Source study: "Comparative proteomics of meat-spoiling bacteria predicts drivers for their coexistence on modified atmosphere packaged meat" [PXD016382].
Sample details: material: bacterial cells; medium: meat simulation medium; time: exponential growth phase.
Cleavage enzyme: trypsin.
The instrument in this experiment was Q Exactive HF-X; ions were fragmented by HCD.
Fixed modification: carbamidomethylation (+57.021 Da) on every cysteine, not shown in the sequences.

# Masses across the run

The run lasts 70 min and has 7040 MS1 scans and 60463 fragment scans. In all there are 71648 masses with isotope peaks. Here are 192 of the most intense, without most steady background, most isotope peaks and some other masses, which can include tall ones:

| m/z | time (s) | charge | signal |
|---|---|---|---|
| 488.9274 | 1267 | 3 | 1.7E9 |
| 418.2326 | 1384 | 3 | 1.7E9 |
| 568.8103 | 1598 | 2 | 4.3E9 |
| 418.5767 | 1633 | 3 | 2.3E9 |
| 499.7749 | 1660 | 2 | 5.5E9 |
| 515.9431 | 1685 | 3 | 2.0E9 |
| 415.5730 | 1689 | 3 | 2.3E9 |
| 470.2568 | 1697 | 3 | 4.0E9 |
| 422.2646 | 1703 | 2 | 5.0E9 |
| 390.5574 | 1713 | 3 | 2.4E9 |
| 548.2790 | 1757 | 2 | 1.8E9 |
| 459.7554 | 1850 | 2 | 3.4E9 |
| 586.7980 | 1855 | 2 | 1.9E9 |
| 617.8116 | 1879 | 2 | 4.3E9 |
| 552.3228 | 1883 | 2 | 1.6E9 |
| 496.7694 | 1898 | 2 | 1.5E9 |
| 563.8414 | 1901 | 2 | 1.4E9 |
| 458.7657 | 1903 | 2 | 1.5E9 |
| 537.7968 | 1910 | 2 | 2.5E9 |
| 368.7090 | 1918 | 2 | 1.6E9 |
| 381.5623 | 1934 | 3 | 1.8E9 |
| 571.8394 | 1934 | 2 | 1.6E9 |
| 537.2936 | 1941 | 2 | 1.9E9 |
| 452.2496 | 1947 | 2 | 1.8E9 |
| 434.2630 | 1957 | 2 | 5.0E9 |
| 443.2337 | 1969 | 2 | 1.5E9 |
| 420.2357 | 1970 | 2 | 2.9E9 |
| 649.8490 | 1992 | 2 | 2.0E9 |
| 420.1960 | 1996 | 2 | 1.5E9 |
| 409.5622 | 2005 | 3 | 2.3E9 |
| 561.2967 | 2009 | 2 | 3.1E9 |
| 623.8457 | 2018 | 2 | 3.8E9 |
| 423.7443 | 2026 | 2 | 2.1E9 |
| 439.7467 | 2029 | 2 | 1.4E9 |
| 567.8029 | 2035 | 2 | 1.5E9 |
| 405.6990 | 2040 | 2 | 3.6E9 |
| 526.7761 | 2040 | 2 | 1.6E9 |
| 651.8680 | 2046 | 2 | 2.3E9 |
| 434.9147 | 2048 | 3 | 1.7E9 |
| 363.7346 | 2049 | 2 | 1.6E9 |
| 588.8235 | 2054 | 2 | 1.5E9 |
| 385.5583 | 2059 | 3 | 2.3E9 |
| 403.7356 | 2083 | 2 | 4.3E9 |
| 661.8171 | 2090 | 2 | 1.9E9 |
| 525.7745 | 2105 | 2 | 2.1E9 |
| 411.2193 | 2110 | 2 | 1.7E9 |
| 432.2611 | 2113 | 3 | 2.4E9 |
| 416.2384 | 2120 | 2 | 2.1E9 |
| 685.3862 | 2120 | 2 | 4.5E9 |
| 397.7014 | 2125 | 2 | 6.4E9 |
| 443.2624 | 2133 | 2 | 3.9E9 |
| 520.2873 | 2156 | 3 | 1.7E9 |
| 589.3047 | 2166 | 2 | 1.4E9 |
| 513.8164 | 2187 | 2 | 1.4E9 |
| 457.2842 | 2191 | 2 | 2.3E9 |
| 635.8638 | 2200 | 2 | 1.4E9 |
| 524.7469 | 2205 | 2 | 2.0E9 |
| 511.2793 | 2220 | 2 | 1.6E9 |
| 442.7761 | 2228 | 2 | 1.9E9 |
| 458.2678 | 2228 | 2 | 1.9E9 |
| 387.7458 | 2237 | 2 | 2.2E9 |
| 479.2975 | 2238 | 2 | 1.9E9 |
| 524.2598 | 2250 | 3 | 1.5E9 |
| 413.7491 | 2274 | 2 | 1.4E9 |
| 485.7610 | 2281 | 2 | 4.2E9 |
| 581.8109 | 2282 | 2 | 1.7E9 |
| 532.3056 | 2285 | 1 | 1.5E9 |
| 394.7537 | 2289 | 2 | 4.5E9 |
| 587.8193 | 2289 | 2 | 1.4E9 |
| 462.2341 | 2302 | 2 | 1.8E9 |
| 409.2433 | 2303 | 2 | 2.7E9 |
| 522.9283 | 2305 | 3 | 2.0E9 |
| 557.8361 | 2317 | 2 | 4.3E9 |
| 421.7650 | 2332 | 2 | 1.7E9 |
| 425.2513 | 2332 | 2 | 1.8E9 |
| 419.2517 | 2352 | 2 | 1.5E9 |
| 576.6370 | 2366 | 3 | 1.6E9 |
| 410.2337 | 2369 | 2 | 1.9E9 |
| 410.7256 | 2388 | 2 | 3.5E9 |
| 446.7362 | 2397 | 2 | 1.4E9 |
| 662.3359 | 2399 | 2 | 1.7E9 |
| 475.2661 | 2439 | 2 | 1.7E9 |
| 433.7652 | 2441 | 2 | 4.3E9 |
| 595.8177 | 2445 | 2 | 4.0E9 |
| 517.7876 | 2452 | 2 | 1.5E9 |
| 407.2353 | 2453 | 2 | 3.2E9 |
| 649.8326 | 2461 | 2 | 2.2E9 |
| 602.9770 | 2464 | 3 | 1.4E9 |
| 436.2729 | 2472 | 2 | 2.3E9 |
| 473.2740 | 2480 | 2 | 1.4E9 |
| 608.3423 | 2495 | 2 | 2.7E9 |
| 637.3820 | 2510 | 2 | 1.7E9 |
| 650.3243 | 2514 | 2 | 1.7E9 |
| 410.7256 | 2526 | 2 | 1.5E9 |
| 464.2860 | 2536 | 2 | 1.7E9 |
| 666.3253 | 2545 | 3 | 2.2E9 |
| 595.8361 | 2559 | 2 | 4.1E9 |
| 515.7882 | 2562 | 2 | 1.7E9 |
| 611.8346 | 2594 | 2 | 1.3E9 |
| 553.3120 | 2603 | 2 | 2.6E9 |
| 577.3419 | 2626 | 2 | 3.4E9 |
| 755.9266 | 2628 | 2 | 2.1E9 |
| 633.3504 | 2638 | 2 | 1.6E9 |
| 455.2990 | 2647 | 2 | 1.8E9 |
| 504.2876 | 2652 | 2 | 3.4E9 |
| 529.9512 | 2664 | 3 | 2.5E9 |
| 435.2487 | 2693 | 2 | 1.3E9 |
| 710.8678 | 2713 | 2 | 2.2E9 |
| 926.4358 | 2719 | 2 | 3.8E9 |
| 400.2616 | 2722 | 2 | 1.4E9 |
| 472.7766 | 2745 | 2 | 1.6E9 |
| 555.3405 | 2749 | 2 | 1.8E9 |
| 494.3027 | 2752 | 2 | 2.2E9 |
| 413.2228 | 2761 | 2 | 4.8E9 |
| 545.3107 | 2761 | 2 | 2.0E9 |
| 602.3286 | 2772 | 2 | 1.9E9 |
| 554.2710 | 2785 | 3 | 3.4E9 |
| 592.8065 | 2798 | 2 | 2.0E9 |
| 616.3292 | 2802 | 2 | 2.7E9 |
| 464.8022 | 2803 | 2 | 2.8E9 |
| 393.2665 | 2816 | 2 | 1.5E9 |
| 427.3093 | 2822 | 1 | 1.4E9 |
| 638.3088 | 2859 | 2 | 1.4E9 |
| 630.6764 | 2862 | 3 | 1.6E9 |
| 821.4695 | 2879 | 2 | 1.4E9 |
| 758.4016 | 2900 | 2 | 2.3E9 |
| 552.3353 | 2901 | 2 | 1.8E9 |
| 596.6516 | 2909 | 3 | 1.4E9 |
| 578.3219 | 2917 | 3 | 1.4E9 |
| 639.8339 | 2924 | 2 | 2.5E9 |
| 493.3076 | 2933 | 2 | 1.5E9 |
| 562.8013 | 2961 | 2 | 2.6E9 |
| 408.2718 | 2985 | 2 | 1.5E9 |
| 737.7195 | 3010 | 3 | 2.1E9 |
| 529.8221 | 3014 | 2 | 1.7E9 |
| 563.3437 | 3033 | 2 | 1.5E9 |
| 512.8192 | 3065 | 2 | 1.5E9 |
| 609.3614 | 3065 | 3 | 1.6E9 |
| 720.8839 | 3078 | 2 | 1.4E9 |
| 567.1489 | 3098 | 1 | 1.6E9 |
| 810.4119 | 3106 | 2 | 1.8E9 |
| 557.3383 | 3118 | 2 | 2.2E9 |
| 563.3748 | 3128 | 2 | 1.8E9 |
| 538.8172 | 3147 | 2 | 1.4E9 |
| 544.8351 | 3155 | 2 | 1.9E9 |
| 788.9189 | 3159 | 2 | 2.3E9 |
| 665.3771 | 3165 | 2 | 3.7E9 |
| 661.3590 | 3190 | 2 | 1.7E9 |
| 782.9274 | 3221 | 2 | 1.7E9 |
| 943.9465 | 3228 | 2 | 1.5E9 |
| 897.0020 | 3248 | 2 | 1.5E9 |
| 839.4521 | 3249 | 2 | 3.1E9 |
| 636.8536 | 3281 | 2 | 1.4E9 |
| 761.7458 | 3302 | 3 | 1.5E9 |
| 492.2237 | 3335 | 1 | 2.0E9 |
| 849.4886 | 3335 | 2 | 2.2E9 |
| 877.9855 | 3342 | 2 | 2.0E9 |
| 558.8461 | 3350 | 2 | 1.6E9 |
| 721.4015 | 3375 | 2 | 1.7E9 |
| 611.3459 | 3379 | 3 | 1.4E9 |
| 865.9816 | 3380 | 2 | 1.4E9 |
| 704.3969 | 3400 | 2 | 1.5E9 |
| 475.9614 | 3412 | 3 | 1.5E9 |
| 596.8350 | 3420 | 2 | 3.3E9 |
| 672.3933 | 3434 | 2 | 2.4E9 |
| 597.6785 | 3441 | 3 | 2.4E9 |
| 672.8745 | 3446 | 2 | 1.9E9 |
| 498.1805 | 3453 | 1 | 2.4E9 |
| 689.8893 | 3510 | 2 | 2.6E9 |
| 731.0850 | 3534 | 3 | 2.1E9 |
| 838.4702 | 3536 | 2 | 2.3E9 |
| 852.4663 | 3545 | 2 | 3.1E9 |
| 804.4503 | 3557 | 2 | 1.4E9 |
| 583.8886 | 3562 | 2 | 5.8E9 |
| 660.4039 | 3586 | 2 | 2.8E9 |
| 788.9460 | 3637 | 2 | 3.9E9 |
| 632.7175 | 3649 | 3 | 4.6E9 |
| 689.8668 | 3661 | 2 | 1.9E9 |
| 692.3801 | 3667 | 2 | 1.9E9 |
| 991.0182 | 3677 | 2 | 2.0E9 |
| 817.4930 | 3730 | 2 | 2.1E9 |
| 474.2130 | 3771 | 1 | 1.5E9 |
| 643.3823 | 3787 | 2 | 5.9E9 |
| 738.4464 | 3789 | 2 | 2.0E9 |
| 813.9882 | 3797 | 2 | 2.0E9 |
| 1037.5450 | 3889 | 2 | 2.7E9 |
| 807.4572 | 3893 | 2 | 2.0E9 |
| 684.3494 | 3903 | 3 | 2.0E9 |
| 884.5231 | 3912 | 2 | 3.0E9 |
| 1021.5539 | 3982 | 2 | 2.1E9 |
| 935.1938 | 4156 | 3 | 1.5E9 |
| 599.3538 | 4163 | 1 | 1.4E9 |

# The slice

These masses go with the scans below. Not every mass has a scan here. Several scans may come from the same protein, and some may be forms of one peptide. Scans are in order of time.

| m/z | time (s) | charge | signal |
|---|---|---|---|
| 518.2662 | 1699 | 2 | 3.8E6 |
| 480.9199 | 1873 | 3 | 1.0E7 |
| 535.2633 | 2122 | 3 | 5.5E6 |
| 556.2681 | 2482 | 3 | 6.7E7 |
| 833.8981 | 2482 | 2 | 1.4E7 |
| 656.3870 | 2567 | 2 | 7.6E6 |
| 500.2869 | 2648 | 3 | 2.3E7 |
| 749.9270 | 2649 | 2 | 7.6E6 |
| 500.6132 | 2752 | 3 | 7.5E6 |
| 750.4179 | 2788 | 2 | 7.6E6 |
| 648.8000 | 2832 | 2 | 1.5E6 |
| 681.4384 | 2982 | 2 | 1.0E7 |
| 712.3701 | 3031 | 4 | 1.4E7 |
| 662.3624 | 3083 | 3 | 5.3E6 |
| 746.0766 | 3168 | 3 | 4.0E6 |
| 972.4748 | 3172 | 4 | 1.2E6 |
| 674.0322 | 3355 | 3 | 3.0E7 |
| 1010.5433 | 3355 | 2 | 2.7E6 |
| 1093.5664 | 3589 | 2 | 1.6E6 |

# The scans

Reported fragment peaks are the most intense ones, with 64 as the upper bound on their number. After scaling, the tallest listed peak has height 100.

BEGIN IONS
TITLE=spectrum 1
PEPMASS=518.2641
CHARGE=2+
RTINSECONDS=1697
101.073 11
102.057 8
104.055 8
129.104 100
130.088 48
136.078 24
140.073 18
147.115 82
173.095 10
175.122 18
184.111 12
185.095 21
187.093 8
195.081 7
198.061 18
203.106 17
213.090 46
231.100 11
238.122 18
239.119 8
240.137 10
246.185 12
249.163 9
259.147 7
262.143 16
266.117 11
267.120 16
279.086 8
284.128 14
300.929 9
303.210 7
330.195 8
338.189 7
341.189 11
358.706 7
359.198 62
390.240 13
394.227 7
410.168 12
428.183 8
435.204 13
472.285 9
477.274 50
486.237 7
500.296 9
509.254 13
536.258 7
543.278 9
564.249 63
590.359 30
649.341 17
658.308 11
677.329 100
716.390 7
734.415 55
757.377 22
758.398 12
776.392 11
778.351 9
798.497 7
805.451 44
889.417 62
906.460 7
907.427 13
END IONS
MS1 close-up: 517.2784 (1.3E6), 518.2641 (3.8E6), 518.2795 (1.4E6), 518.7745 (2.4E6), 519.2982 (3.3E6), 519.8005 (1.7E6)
Peak annotations:
y(1) +K: 147.115
y(2) +D: 262.143
y(3) +P: 359.198
y(4) +L: 472.285
b(3) +YRD: 435.204
b(4) +E: 564.249
b(5) +L: 677.329
b(7) +PD: 889.417
y(1)-H2O: 129.104
y(1)-NH3: 130.088
y(3)-H2O: 341.189
a(4): 536.258
a(5): 649.341
immonium E: 102.057
immonium Y: 136.078
Candidate: YRDELPDK [0.90]
From: Prephenate dehydrogenase (CNY62_09865, A0A1D2LAR4)
Further peaks fit a co-eluting peptide: ETAGSISSGVK, charge 2, m/z 518.28; its peaks: b(2) 231.100, y(2) 246.185, y(4) 390.240, y(5) 477.274, y(6) 590.359, y(8) 734.415, y(9) 805.451

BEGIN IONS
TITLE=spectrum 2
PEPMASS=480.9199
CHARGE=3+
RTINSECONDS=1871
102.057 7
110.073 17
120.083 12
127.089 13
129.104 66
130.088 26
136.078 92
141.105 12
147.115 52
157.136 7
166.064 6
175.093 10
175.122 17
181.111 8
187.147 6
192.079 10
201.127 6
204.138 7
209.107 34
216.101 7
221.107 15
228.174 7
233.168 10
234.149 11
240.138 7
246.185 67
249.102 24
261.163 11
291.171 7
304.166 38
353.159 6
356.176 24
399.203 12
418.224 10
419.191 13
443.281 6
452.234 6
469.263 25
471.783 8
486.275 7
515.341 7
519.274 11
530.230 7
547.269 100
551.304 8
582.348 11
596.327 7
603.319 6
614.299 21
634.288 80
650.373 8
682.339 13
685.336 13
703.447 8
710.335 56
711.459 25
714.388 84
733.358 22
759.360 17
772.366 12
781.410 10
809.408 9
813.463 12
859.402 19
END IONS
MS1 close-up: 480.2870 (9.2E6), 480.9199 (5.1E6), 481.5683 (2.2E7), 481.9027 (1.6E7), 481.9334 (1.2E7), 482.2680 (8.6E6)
Peak annotations:
y(1) +K: 147.115
y(3) +HD: 399.203
y(5) +SQ: 614.299
y(6) +A: 685.336
y(7) +S: 772.366
y(8) +S: 859.402
b(2) +AH: 209.107
b(3) +F: 356.176
b(4) +L: 469.263
b(5) +I: 582.348
y(1)-H2O: 129.104
y(1)-NH3: 130.088
a(2): 181.111
internal-SQH: 353.159
immonium H: 110.073
immonium F: 120.083
Candidate: AHFLISSASQHDK [0.99]
From: Prephenate dehydrogenase (CNY62_09865, A0A1D2LAR4)

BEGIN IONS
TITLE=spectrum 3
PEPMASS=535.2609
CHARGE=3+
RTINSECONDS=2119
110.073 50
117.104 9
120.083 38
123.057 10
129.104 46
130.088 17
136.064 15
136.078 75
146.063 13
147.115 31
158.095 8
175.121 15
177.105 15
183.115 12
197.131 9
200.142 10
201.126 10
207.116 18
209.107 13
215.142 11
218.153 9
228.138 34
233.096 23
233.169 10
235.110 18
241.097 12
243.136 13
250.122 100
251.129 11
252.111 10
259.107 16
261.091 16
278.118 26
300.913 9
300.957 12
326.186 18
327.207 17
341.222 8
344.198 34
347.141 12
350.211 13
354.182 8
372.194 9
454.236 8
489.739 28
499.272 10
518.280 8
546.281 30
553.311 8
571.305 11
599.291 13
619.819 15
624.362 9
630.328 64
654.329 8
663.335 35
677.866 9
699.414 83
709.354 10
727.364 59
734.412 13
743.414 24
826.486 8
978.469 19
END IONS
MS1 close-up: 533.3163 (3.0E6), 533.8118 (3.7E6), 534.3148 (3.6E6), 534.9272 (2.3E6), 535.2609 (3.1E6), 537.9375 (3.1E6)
Peak annotations:
y(1) +K: 147.115
y(5): 499.272
y(7) +PM: 727.364
y(10) +GGH: 978.469
y(10)++: 489.739
y(11)++ +I: 546.281
y(12)++ +F: 619.819
y(13)++ +S: 663.335
b(2) +NY: 278.118
y(1)-H2O: 129.104
y(1)-NH3: 130.088
y(3)-NH3: 354.182
y(3)-H2O++: 177.105
y(7)-H2O: 709.354
y(13)-H2O++: 654.329
b(2)-NH3: 261.091
b(3)-H2O: 347.141
a(2): 250.122
internal-SF-CO: 207.116
internal-IGG: 228.138
internal-SF: 235.110
internal-GGH: 252.111
immonium H: 110.073
immonium F: 120.083
immonium Y: 136.078
Candidate: NYSFIGGHPMAGSHK at M+1 [0.99]
From: Prephenate dehydrogenase (CNY62_09865, A0A1D2LAR4)

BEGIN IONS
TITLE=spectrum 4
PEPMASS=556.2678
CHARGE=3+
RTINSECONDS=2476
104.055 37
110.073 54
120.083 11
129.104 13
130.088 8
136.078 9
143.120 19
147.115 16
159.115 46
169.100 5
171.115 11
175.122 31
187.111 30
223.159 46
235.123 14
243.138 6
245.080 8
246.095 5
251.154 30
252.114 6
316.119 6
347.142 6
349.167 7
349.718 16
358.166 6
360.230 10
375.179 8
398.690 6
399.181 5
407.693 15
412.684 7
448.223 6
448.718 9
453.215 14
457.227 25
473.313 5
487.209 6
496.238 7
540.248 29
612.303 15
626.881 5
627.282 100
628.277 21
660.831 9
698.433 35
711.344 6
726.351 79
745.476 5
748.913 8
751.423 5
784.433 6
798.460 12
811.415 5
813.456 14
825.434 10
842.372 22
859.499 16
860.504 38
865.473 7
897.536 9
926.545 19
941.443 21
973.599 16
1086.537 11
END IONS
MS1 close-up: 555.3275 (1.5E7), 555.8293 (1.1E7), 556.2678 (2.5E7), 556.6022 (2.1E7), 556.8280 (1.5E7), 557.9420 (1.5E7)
Peak annotations:
y(1) +R: 175.122
y(3) +YD: 453.215
y(4) +S: 540.248
y(5) +S: 627.282
y(6) +V: 726.351
y(9) +NFV: 1086.537
y(10)++ +H: 612.303
y(11)++ +P: 660.831
b(3) +GGM: 246.095
b(4) +T: 347.142
b(8): 842.372
b(9) +V: 941.443
b(8)-H2O++: 412.684
internal-VS-CO: 159.115
internal-VS-H2O: 169.100
internal-VS: 187.111
internal-PH: 235.123
internal-HN: 252.114
internal-PHN: 349.167
internal-HNF: 399.181
internal-PHNF: 496.238
immonium M: 104.055
immonium H: 110.073
immonium F: 120.083
immonium Y: 136.078
Candidate: GGMTPHNFVVSSYDR [0.99]
From: Branched-chain-amino-acid aminotransferase (ilvE, A0A1D2K8Z0)

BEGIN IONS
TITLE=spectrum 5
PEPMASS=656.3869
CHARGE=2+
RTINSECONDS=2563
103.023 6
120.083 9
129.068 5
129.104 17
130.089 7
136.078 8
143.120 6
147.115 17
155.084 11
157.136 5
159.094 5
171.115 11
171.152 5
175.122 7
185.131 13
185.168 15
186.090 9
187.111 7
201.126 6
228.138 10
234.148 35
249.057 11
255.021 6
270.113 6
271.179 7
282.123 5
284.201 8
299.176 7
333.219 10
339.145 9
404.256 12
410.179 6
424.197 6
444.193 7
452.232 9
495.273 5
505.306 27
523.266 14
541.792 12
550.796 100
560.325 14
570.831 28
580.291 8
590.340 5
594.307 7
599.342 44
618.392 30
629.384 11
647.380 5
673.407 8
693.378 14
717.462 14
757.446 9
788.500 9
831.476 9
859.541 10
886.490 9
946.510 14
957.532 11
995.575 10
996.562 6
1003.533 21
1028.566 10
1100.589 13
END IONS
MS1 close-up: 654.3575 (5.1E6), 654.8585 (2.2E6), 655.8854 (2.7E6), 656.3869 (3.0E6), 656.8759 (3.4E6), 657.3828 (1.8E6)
Peak annotations:
y(1) +R: 175.122
y(7): 629.384
y(8) +Q: 757.446
y(9) +E: 886.490
y(10) +A: 957.532
y(11) +A: 1028.566
b(2) +LA: 185.131
b(3) +V: 284.201
y(2)-NH3: 271.179
a(2): 157.136
p-H2O++: 647.380
Candidate: LAVAAEQGGAVGIR [0.90]
From: Putative N-acetylmannosamine-6-phosphate 2-epimerase (nanE, A0A1D2KAI5)
Further peaks fit a co-eluting peptide: LVPGDGTITINGR, charge 2, m/z 656.87; its peaks: y(5) 560.325, y(6) 673.407, y(9) 946.510, y(10) 1003.533, y(11) 1100.589

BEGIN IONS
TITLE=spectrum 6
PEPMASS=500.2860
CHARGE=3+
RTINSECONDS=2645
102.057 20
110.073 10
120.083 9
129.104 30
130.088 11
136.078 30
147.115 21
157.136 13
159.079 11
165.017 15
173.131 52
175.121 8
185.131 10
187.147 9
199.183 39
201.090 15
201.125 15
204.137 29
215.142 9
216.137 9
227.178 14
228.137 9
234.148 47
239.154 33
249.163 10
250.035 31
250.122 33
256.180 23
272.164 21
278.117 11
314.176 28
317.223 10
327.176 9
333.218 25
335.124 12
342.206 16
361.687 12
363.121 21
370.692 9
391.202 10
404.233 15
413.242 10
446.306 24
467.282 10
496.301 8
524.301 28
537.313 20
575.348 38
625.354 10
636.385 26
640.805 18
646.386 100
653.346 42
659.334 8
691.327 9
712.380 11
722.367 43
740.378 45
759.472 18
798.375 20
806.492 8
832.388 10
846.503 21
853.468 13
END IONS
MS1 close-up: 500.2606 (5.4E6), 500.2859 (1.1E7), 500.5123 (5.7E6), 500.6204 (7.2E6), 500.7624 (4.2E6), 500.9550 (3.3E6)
Peak annotations:
y(1) +K: 147.115
y(2) +S: 234.148
y(3) +V: 333.218
y(4) +L: 446.306
y(5) +E: 575.348
y(6) +A: 646.386
y(7) +L: 759.472
y(8) +S: 846.503
b(2) +VR: 256.180
b(4) +PN: 467.282
b(5) +G: 524.301
b(6) +E: 653.346
b(6)++: 327.176
b(7) +S: 740.378
b(7)++: 370.692
b(8) +L: 853.468
y(1)-H2O: 129.104
y(1)-NH3: 130.088
y(2)-H2O: 216.137
y(4)-NH3++: 215.142
b(2)-NH3: 239.154
b(2)-NH3++: 120.083
b(7)-H2O: 722.367
b(7)-H2O++: 361.687
a(6): 625.354
a(7): 712.380
internal-LA-CO: 157.136
internal-SL-CO: 173.131
internal-LA: 185.131
internal-AE: 201.090
internal-SL: 201.125
internal-SLA: 272.164
internal-LAE: 314.176
internal-ELV: 342.206
internal-AELV: 413.242
immonium E: 102.057
Candidate: VRPNGESLAELVSK [0.99]
From: Putative N-acetylmannosamine-6-phosphate 2-epimerase (nanE, A0A1D2KAI5)

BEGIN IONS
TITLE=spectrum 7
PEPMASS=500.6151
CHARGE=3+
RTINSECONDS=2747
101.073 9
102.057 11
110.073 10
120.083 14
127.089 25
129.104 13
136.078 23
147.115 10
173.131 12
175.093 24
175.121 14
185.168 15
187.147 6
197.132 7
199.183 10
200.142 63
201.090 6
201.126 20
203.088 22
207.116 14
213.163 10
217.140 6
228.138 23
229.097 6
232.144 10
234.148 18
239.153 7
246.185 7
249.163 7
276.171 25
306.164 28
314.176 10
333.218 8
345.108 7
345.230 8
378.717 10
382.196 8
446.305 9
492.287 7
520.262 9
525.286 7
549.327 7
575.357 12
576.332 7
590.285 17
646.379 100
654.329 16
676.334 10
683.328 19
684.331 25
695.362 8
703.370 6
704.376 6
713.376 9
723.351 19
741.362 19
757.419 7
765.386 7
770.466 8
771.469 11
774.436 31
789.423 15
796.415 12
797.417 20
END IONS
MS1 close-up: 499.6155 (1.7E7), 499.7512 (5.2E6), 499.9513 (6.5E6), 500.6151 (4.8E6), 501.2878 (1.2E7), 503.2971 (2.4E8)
Compared with scan 6, this peptide measures about 0.99 Da heavier. Recurring here: that scan's y(1), y(2), y(3) and y(4). Moved by the same mass: that scan's b(5) to 525.286, b(6) to 654.329, b(7) to 741.362.
Peak annotations:
y(1) +K: 147.115
y(2) +S: 234.148
y(3) +V: 333.218
y(4) +L: 446.305
b(5): 525.286
b(6) +E: 654.329
b(7) +S: 741.362
y(1)-H2O: 129.104
b(2)-NH3: 239.153
b(2)-NH3++: 120.083
b(7)-H2O: 723.351
internal-LAE: 314.176
immonium E: 102.057
Candidate: VRPN[Deamidated]GESLAELVSK [0.95]
From: Putative N-acetylmannosamine-6-phosphate 2-epimerase (nanE, A0A1D2KAI5)

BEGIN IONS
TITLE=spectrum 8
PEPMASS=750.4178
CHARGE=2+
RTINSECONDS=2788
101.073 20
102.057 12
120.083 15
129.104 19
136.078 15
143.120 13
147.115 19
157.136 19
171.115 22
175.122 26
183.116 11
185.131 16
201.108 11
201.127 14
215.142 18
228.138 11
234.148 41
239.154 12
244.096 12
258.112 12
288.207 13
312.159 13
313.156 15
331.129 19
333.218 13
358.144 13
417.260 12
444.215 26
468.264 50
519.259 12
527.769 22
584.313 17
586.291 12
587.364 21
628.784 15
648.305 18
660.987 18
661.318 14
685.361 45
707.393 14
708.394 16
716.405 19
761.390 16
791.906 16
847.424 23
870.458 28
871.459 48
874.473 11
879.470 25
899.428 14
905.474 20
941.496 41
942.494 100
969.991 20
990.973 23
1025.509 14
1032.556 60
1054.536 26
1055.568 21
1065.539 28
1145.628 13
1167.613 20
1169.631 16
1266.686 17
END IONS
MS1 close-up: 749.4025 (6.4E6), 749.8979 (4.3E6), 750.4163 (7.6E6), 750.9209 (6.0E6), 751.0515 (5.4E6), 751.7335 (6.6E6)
Same neutral mass as scan 7, in a different charge state. The peaks in common include that scan's y(1), y(2) and y(3).
Peak annotations:
y(1) +K: 147.115
y(2) +S: 234.148
y(3) +V: 333.218
b(4): 468.264
b(10): 1054.536
b(10)++: 527.769
b(11) +L: 1167.613
b(11)++: 584.313
b(12) +V: 1266.686
y(1)-H2O: 129.104
b(2)-NH3: 239.154
b(10)-NH3++: 519.259
immonium E: 102.057
Candidate: VRPN[Deamidated]GESLAELVSK [0.75]; or something else [0.25]
From: Putative N-acetylmannosamine-6-phosphate 2-epimerase (nanE, A0A1D2KAI5), if the peptide is right

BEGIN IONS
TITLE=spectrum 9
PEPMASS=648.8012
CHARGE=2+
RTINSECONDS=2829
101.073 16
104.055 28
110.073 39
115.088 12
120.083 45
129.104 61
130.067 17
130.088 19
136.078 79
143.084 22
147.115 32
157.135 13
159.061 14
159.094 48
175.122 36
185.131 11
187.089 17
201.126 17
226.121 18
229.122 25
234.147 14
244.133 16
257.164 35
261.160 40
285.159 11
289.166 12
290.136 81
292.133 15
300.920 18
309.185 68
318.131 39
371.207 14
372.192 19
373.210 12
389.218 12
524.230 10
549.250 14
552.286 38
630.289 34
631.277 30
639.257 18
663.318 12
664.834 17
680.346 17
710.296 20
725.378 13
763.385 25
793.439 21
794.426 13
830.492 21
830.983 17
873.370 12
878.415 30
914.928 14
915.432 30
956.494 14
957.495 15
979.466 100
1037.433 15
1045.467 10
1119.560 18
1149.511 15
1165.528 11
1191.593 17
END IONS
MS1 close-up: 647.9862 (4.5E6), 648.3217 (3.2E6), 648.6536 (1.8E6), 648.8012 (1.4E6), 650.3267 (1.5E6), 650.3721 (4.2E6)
Peak annotations:
y(1) +R: 175.122
y(2) +N: 289.166
y(4) +ME: 549.250
y(6) +IT: 763.385
y(7) +D: 878.415
y(8) +T: 979.466
b(2) +MW: 318.131
a(2): 290.136
immonium M: 104.055
immonium W: 159.094
Candidate: MWTDITMENR [0.99]
From: Prephenate dehydrogenase (CNY62_09865, A0A1D2LAR4)

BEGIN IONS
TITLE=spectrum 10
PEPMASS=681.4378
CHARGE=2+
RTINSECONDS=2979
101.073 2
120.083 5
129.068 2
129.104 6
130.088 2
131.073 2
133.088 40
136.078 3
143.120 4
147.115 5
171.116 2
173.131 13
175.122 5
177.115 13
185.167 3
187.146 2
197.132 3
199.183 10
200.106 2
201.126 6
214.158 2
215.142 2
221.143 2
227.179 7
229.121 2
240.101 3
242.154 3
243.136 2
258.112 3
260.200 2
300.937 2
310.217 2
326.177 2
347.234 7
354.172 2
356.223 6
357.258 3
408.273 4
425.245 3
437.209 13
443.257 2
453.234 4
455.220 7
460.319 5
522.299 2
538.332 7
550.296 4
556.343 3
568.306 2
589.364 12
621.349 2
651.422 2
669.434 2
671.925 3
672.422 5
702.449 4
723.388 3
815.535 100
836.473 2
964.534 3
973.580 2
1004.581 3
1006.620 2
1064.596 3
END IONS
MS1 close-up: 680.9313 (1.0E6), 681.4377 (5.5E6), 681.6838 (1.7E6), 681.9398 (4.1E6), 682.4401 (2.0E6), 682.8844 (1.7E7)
Peak annotations:
y(1) +K: 147.115
y(2) +L: 260.200
y(3) +P: 357.258
y(6) +AQL: 669.434
y(9) +SHL: 1006.620
b(2) +QL: 242.154
y(1)-H2O: 129.104
y(1)-NH3: 130.088
b(4)-NH3: 425.245
a(1): 101.073
a(2): 214.158
p-H2O++: 671.925
p-NH3++: 672.422
Candidate: QLISHLAQLPLK at M+1 [0.50]; or Q[Deamidated]LISHLAQLPLK [0.05]; or something else [0.45]
A deamidated peptide is hard to tell from a heavier isotope of the unmodified one.
From: Prephenate dehydrogenase (CNY62_09865, A0A1D2LAR4), if the peptide is right

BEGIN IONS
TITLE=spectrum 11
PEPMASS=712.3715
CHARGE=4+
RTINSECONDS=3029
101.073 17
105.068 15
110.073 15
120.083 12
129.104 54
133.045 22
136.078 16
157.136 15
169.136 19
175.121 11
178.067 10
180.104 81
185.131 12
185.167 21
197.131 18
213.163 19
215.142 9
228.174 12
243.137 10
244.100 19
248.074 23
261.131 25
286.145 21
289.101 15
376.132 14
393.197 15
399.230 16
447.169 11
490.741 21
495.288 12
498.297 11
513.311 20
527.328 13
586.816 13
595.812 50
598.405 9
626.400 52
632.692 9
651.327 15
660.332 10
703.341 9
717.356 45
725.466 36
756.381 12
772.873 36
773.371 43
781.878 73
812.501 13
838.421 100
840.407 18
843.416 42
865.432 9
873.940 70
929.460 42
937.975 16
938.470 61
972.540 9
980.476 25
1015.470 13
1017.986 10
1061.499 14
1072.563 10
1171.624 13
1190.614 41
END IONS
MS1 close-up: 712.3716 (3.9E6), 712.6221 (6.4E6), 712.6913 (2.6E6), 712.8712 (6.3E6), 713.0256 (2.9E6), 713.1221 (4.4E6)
Peak annotations:
y(1) +R: 175.121
y(3) +MS: 393.197
y(6) +SYI: 756.381
y(7) +S: 843.416
y(8) +H: 980.476
y(8)++: 490.741
y(10) +PL: 1190.614
y(10)++: 595.812
y(11)++ +E: 660.332
y(12)++ +N: 717.356
y(13)++ +E: 781.878
y(14)++ +L: 838.421
y(15)++ +A: 873.940
y(16)++ +Q: 937.975
y(17)++ +C: 1017.986
y(18)++ +S: 1061.499
b(2) +VK: 228.174
b(5) +DGL: 513.311
b(6) +I: 626.400
b(7) +V: 725.466
b(8) +S: 812.501
b(9) +C: 972.540
b(11) +QA: 1171.624
y(13)-H2O++: 772.873
y(13)-NH3++: 773.371
y(15)-NH3++: 865.432
y(16)-NH3++: 929.460
a(6): 598.405
internal-AL-CO: 157.136
internal-AL: 185.131
internal-IV-CO: 185.167
internal-IV: 213.163
internal-LE-CO: 215.142
internal-LE: 243.137
internal-SC: 248.074
internal-DGL: 286.145
internal-CQ: 289.101
internal-SCQ: 376.132
internal-DGLI: 399.230
internal-SCQA: 447.169
immonium Q: 101.073
immonium H: 110.073
immonium C(cam): 133.045
immonium Y: 136.078
Candidate: VKDGLIVSCQALENEPLHSSYIMSR [0.99]
From: Putative N-acetylmannosamine-6-phosphate 2-epimerase (nanE, A0A1D2KAI5)

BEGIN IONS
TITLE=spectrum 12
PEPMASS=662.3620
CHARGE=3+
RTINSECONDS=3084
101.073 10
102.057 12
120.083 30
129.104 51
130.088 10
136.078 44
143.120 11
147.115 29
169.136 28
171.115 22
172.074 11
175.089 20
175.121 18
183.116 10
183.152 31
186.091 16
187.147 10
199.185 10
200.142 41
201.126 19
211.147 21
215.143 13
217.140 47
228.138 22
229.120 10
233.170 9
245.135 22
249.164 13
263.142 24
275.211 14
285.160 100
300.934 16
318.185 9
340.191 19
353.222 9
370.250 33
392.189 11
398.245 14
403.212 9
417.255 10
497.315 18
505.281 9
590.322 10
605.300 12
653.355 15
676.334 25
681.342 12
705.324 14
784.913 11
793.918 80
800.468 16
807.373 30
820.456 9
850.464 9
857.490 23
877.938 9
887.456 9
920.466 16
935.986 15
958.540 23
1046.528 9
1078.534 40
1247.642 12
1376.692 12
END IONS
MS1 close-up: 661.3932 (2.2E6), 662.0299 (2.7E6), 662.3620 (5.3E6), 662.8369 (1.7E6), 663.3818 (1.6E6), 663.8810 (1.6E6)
Peak annotations: none
Candidate: unidentified

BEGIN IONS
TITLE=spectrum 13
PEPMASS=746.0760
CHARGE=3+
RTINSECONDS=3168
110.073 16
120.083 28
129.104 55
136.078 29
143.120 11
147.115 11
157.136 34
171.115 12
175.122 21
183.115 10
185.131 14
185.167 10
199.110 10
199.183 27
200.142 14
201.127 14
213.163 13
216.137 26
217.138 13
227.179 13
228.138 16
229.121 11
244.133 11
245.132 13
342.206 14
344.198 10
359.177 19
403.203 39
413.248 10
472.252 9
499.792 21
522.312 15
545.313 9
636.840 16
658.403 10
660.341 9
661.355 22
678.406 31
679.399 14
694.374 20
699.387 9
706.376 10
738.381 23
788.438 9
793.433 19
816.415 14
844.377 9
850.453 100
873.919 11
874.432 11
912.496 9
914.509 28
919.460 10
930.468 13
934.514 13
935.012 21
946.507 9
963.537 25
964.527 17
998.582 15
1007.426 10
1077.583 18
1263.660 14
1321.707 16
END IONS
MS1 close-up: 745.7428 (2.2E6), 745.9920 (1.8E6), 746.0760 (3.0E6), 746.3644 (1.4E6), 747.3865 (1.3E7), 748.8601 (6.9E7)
Peak annotations:
y(1) +R: 175.122
y(4) +SFI: 522.312
y(6) +GV: 678.406
y(7) +D: 793.433
y(8) +G: 850.453
y(9) +I: 963.537
y(10) +N: 1077.583
y(12) +PF: 1321.707
y(12)++: 661.355
y(17)++: 946.507
b(2) +SK: 216.137
b(3) +Q: 344.198
b(8): 914.509
b(11)++ +PFN: 636.840
b(2)-NH3: 199.110
internal-GVS: 244.133
internal-PFN: 359.177
immonium F: 120.083
Candidate: SKQVDKEVPFNIGDGVSFIR at M+1 [0.99]
From: DUF2187 domain-containing protein (BTBSAS_100007, A0A1D2KIE5)

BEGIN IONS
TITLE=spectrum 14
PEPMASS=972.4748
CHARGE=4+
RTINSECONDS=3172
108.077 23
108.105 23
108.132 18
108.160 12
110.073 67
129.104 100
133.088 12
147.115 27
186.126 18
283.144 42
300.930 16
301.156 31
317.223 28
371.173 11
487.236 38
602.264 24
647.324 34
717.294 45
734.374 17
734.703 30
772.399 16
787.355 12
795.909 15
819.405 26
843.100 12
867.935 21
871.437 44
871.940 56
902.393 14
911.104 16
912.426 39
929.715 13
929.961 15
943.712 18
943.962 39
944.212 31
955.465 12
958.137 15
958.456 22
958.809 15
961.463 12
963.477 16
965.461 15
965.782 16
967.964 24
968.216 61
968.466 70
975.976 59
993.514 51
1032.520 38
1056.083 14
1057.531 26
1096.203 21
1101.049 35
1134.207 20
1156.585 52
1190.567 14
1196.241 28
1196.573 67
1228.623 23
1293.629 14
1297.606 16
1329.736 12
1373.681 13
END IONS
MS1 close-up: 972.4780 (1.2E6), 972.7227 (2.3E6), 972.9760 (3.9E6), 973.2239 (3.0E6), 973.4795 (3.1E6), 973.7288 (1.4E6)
Peak annotations:
y(1) +K: 147.115
y(3) +GL: 317.223
y(9): 993.514
y(10) +Y: 1156.585
y(11) +H: 1293.629
y(11)++: 647.324
y(14)++ +PSL: 795.909
y(16)++ +GS: 867.935
y(18)++ +SE: 975.976
y(19)++ +I: 1032.520
y(20)++ +H: 1101.049
y(20)+++: 734.374
y(23)+++ +NVL: 843.100
y(26)+++ +TED: 958.137
y(29)+++ +GQL: 1057.531
y(32)+++ +WDD: 1196.241
y(34)++++ +GK: 943.712
b(3) +DGK: 301.156
b(4) +W: 487.236
b(5) +D: 602.264
b(6) +D: 717.294
b(14)++: 787.355
b(16)++ +LH: 912.426
b(25)+++: 911.104
b(26)+++ +Y: 965.461
y(1)-H2O: 129.104
b(3)-H2O: 283.144
p-H2O++++: 967.964
p-NH3++++: 968.216
internal-GK: 186.126
immonium H: 110.073
y(20)+++ M+1: 734.703
y(34)++++ M+1: 943.962
y(34)++++ M+2: 944.212
p-NH3++++ M+1: 968.466
y(32)+++ M+1: 1196.573
Candidate: DGKWDDGQLTEDNVLHISEGSPSLHYGQQSFEGLK [0.99]
From: Branched-chain-amino-acid aminotransferase (ilvE, A0A1D2K8Z0)

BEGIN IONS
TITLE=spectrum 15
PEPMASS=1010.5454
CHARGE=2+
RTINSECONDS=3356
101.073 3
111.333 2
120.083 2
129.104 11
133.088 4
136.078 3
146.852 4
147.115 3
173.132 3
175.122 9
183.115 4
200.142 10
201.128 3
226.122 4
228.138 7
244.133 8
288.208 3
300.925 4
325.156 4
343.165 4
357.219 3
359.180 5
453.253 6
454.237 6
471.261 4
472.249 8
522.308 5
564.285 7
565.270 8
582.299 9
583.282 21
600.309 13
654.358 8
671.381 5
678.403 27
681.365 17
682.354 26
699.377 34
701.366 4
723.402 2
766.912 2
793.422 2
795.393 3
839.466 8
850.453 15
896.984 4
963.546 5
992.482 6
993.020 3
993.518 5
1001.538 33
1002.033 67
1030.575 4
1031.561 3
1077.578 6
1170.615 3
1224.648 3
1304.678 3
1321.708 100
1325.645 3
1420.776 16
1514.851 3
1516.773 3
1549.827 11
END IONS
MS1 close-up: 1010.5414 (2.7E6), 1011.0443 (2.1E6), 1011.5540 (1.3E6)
Peak annotations:
y(1) +R: 175.122
y(2) +I: 288.208
y(4) +SF: 522.308
y(6) +GV: 678.403
y(7) +D: 793.422
y(8) +G: 850.453
y(9) +I: 963.546
y(10) +N: 1077.578
y(11) +F: 1224.648
y(12) +P: 1321.708
y(13) +V: 1420.776
y(14) +E: 1549.827
y(15)++ +K: 839.466
y(16)++ +D: 896.984
b(2) +QV: 228.138
b(3) +D: 343.165
b(4) +K: 471.261
b(5) +E: 600.309
b(6) +V: 699.377
b(10): 1170.615
y(12)-NH3: 1304.678
y(14)-NH3++: 766.912
b(3)-H2O: 325.156
b(4)-H2O: 453.253
b(4)-NH3: 454.237
b(5)-H2O: 582.299
b(5)-NH3: 583.282
b(6)-H2O: 681.365
b(6)-NH3: 682.354
b(12)-NH3: 1325.645
a(1): 101.073
a(2): 200.142
a(6): 671.381
p-H2O++: 1001.538
p-NH3++: 1002.033
internal-DK: 244.133
internal-KEV: 357.219
internal-VDKE: 472.249
immonium F: 120.083
Candidate: QVDKEVPFNIGDGVSFIR [0.99]
From: DUF2187 domain-containing protein (BTBSAS_100007, A0A1D2KIE5)

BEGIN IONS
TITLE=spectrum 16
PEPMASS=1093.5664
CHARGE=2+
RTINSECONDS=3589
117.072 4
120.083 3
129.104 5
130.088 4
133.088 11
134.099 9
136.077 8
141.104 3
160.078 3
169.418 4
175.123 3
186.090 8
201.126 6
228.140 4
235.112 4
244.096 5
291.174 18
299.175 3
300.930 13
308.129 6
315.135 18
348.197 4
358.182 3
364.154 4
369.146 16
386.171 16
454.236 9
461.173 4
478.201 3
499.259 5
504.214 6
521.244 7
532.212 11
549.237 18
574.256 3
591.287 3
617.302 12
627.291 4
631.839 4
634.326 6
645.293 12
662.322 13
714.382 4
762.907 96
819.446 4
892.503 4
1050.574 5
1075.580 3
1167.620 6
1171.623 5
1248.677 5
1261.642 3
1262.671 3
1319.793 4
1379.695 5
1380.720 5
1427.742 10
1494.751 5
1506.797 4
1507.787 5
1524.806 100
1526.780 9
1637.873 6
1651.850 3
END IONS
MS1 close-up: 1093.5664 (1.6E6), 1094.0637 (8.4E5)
Peak annotations:
y(11): 1167.620
y(13) +PY: 1427.742
y(13)++: 714.382
y(14) +P: 1524.806
y(14)++: 762.907
y(15) +L: 1637.873
y(15)++: 819.446
b(2) +AN: 186.090
b(3) +E: 315.135
b(4) +A: 386.171
b(5) +Y: 549.237
b(6) +L: 662.322
y(14)-H2O: 1506.797
y(14)-NH3: 1507.787
b(4)-NH3: 369.146
b(5)-NH3: 532.212
b(6)-NH3: 645.293
a(5): 521.244
a(6): 634.326
internal-SL: 201.126
internal-AY: 235.112
internal-NE: 244.096
internal-AYL: 348.197
internal-PPY: 358.182
internal-EAY: 364.154
internal-NEAY: 478.201
immonium F: 120.083
immonium Y: 136.077
Candidate: ANEAYLPPYGTGGSLYLRPF [0.90]
From: Branched-chain-amino-acid aminotransferase (ilvE, A0A1D2K8Z0)

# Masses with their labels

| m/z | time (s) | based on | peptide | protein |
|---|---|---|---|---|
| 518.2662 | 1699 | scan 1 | YRDELPDK | Prephenate dehydrogenase (A0A1D2LAR4) |
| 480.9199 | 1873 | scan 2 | AHFLISSASQHDK | Prephenate dehydrogenase (A0A1D2LAR4) |
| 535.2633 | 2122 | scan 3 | NYSFIGGHPMAGSHK at M+1 | Prephenate dehydrogenase (A0A1D2LAR4) |
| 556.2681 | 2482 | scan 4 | GGMTPHNFVVSSYDR | ilvE |
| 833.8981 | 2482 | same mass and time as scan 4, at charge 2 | GGMTPHNFVVSSYDR | ilvE |
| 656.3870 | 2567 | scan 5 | LAVAAEQGGAVGIR | nanE |
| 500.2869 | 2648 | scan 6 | VRPNGESLAELVSK | nanE |
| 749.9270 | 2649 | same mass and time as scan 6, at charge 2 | VRPNGESLAELVSK | nanE |
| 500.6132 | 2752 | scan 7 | VRPN[Deamidated]GESLAELVSK | nanE |
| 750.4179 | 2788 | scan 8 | VRPN[Deamidated]GESLAELVSK (uncertain) | nanE, if the peptide is right |
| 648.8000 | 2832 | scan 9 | MWTDITMENR | Prephenate dehydrogenase (A0A1D2LAR4) |
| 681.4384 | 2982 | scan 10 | QLISHLAQLPLK at M+1 (uncertain) | Prephenate dehydrogenase (A0A1D2LAR4), if the peptide is right |
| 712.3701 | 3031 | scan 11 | VKDGLIVSCQALENEPLHSSYIMSR | nanE |
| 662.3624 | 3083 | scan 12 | unknown | - |
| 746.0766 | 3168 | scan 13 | SKQVDKEVPFNIGDGVSFIR at M+1 | DUF2187 domain-containing protein (A0A1D2KIE5) |
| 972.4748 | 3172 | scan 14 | DGKWDDGQLTEDNVLHISEGSPSLHYGQQSFEGLK | ilvE |
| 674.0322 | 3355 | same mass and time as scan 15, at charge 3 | QVDKEVPFNIGDGVSFIR | DUF2187 domain-containing protein (A0A1D2KIE5) |
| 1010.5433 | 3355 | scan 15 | QVDKEVPFNIGDGVSFIR | DUF2187 domain-containing protein (A0A1D2KIE5) |
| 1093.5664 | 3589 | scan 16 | ANEAYLPPYGTGGSLYLRPF | ilvE |

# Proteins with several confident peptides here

- Scans 1, 2, 3 and 9: 4 peptides of Prephenate dehydrogenase (CNY62_09865, A0A1D2LAR4). These scans cover residues 114-128, 169-181, 232-241 and 280-287 of its 368 residues. Scan 10 may belong here too.
- Scans 4, 14 and 16: 3 peptides of Branched-chain-amino-acid aminotransferase (ilvE, A0A1D2K8Z0). These scans cover residues 28-62, 110-129 and 160-174 of its 339 residues.
- Scans 5, 6, 7 and 11: 3 peptides of Putative N-acetylmannosamine-6-phosphate 2-epimerase (nanE, A0A1D2KAI5). These scans cover residues 9-47 and 106-119 of its 232 residues. Scan 8 may belong here too.
- Scans 13 and 15: 2 peptides of DUF2187 domain-containing protein (BTBSAS_100007, A0A1D2KIE5). These scans cover residues 13-32 of its 74 residues.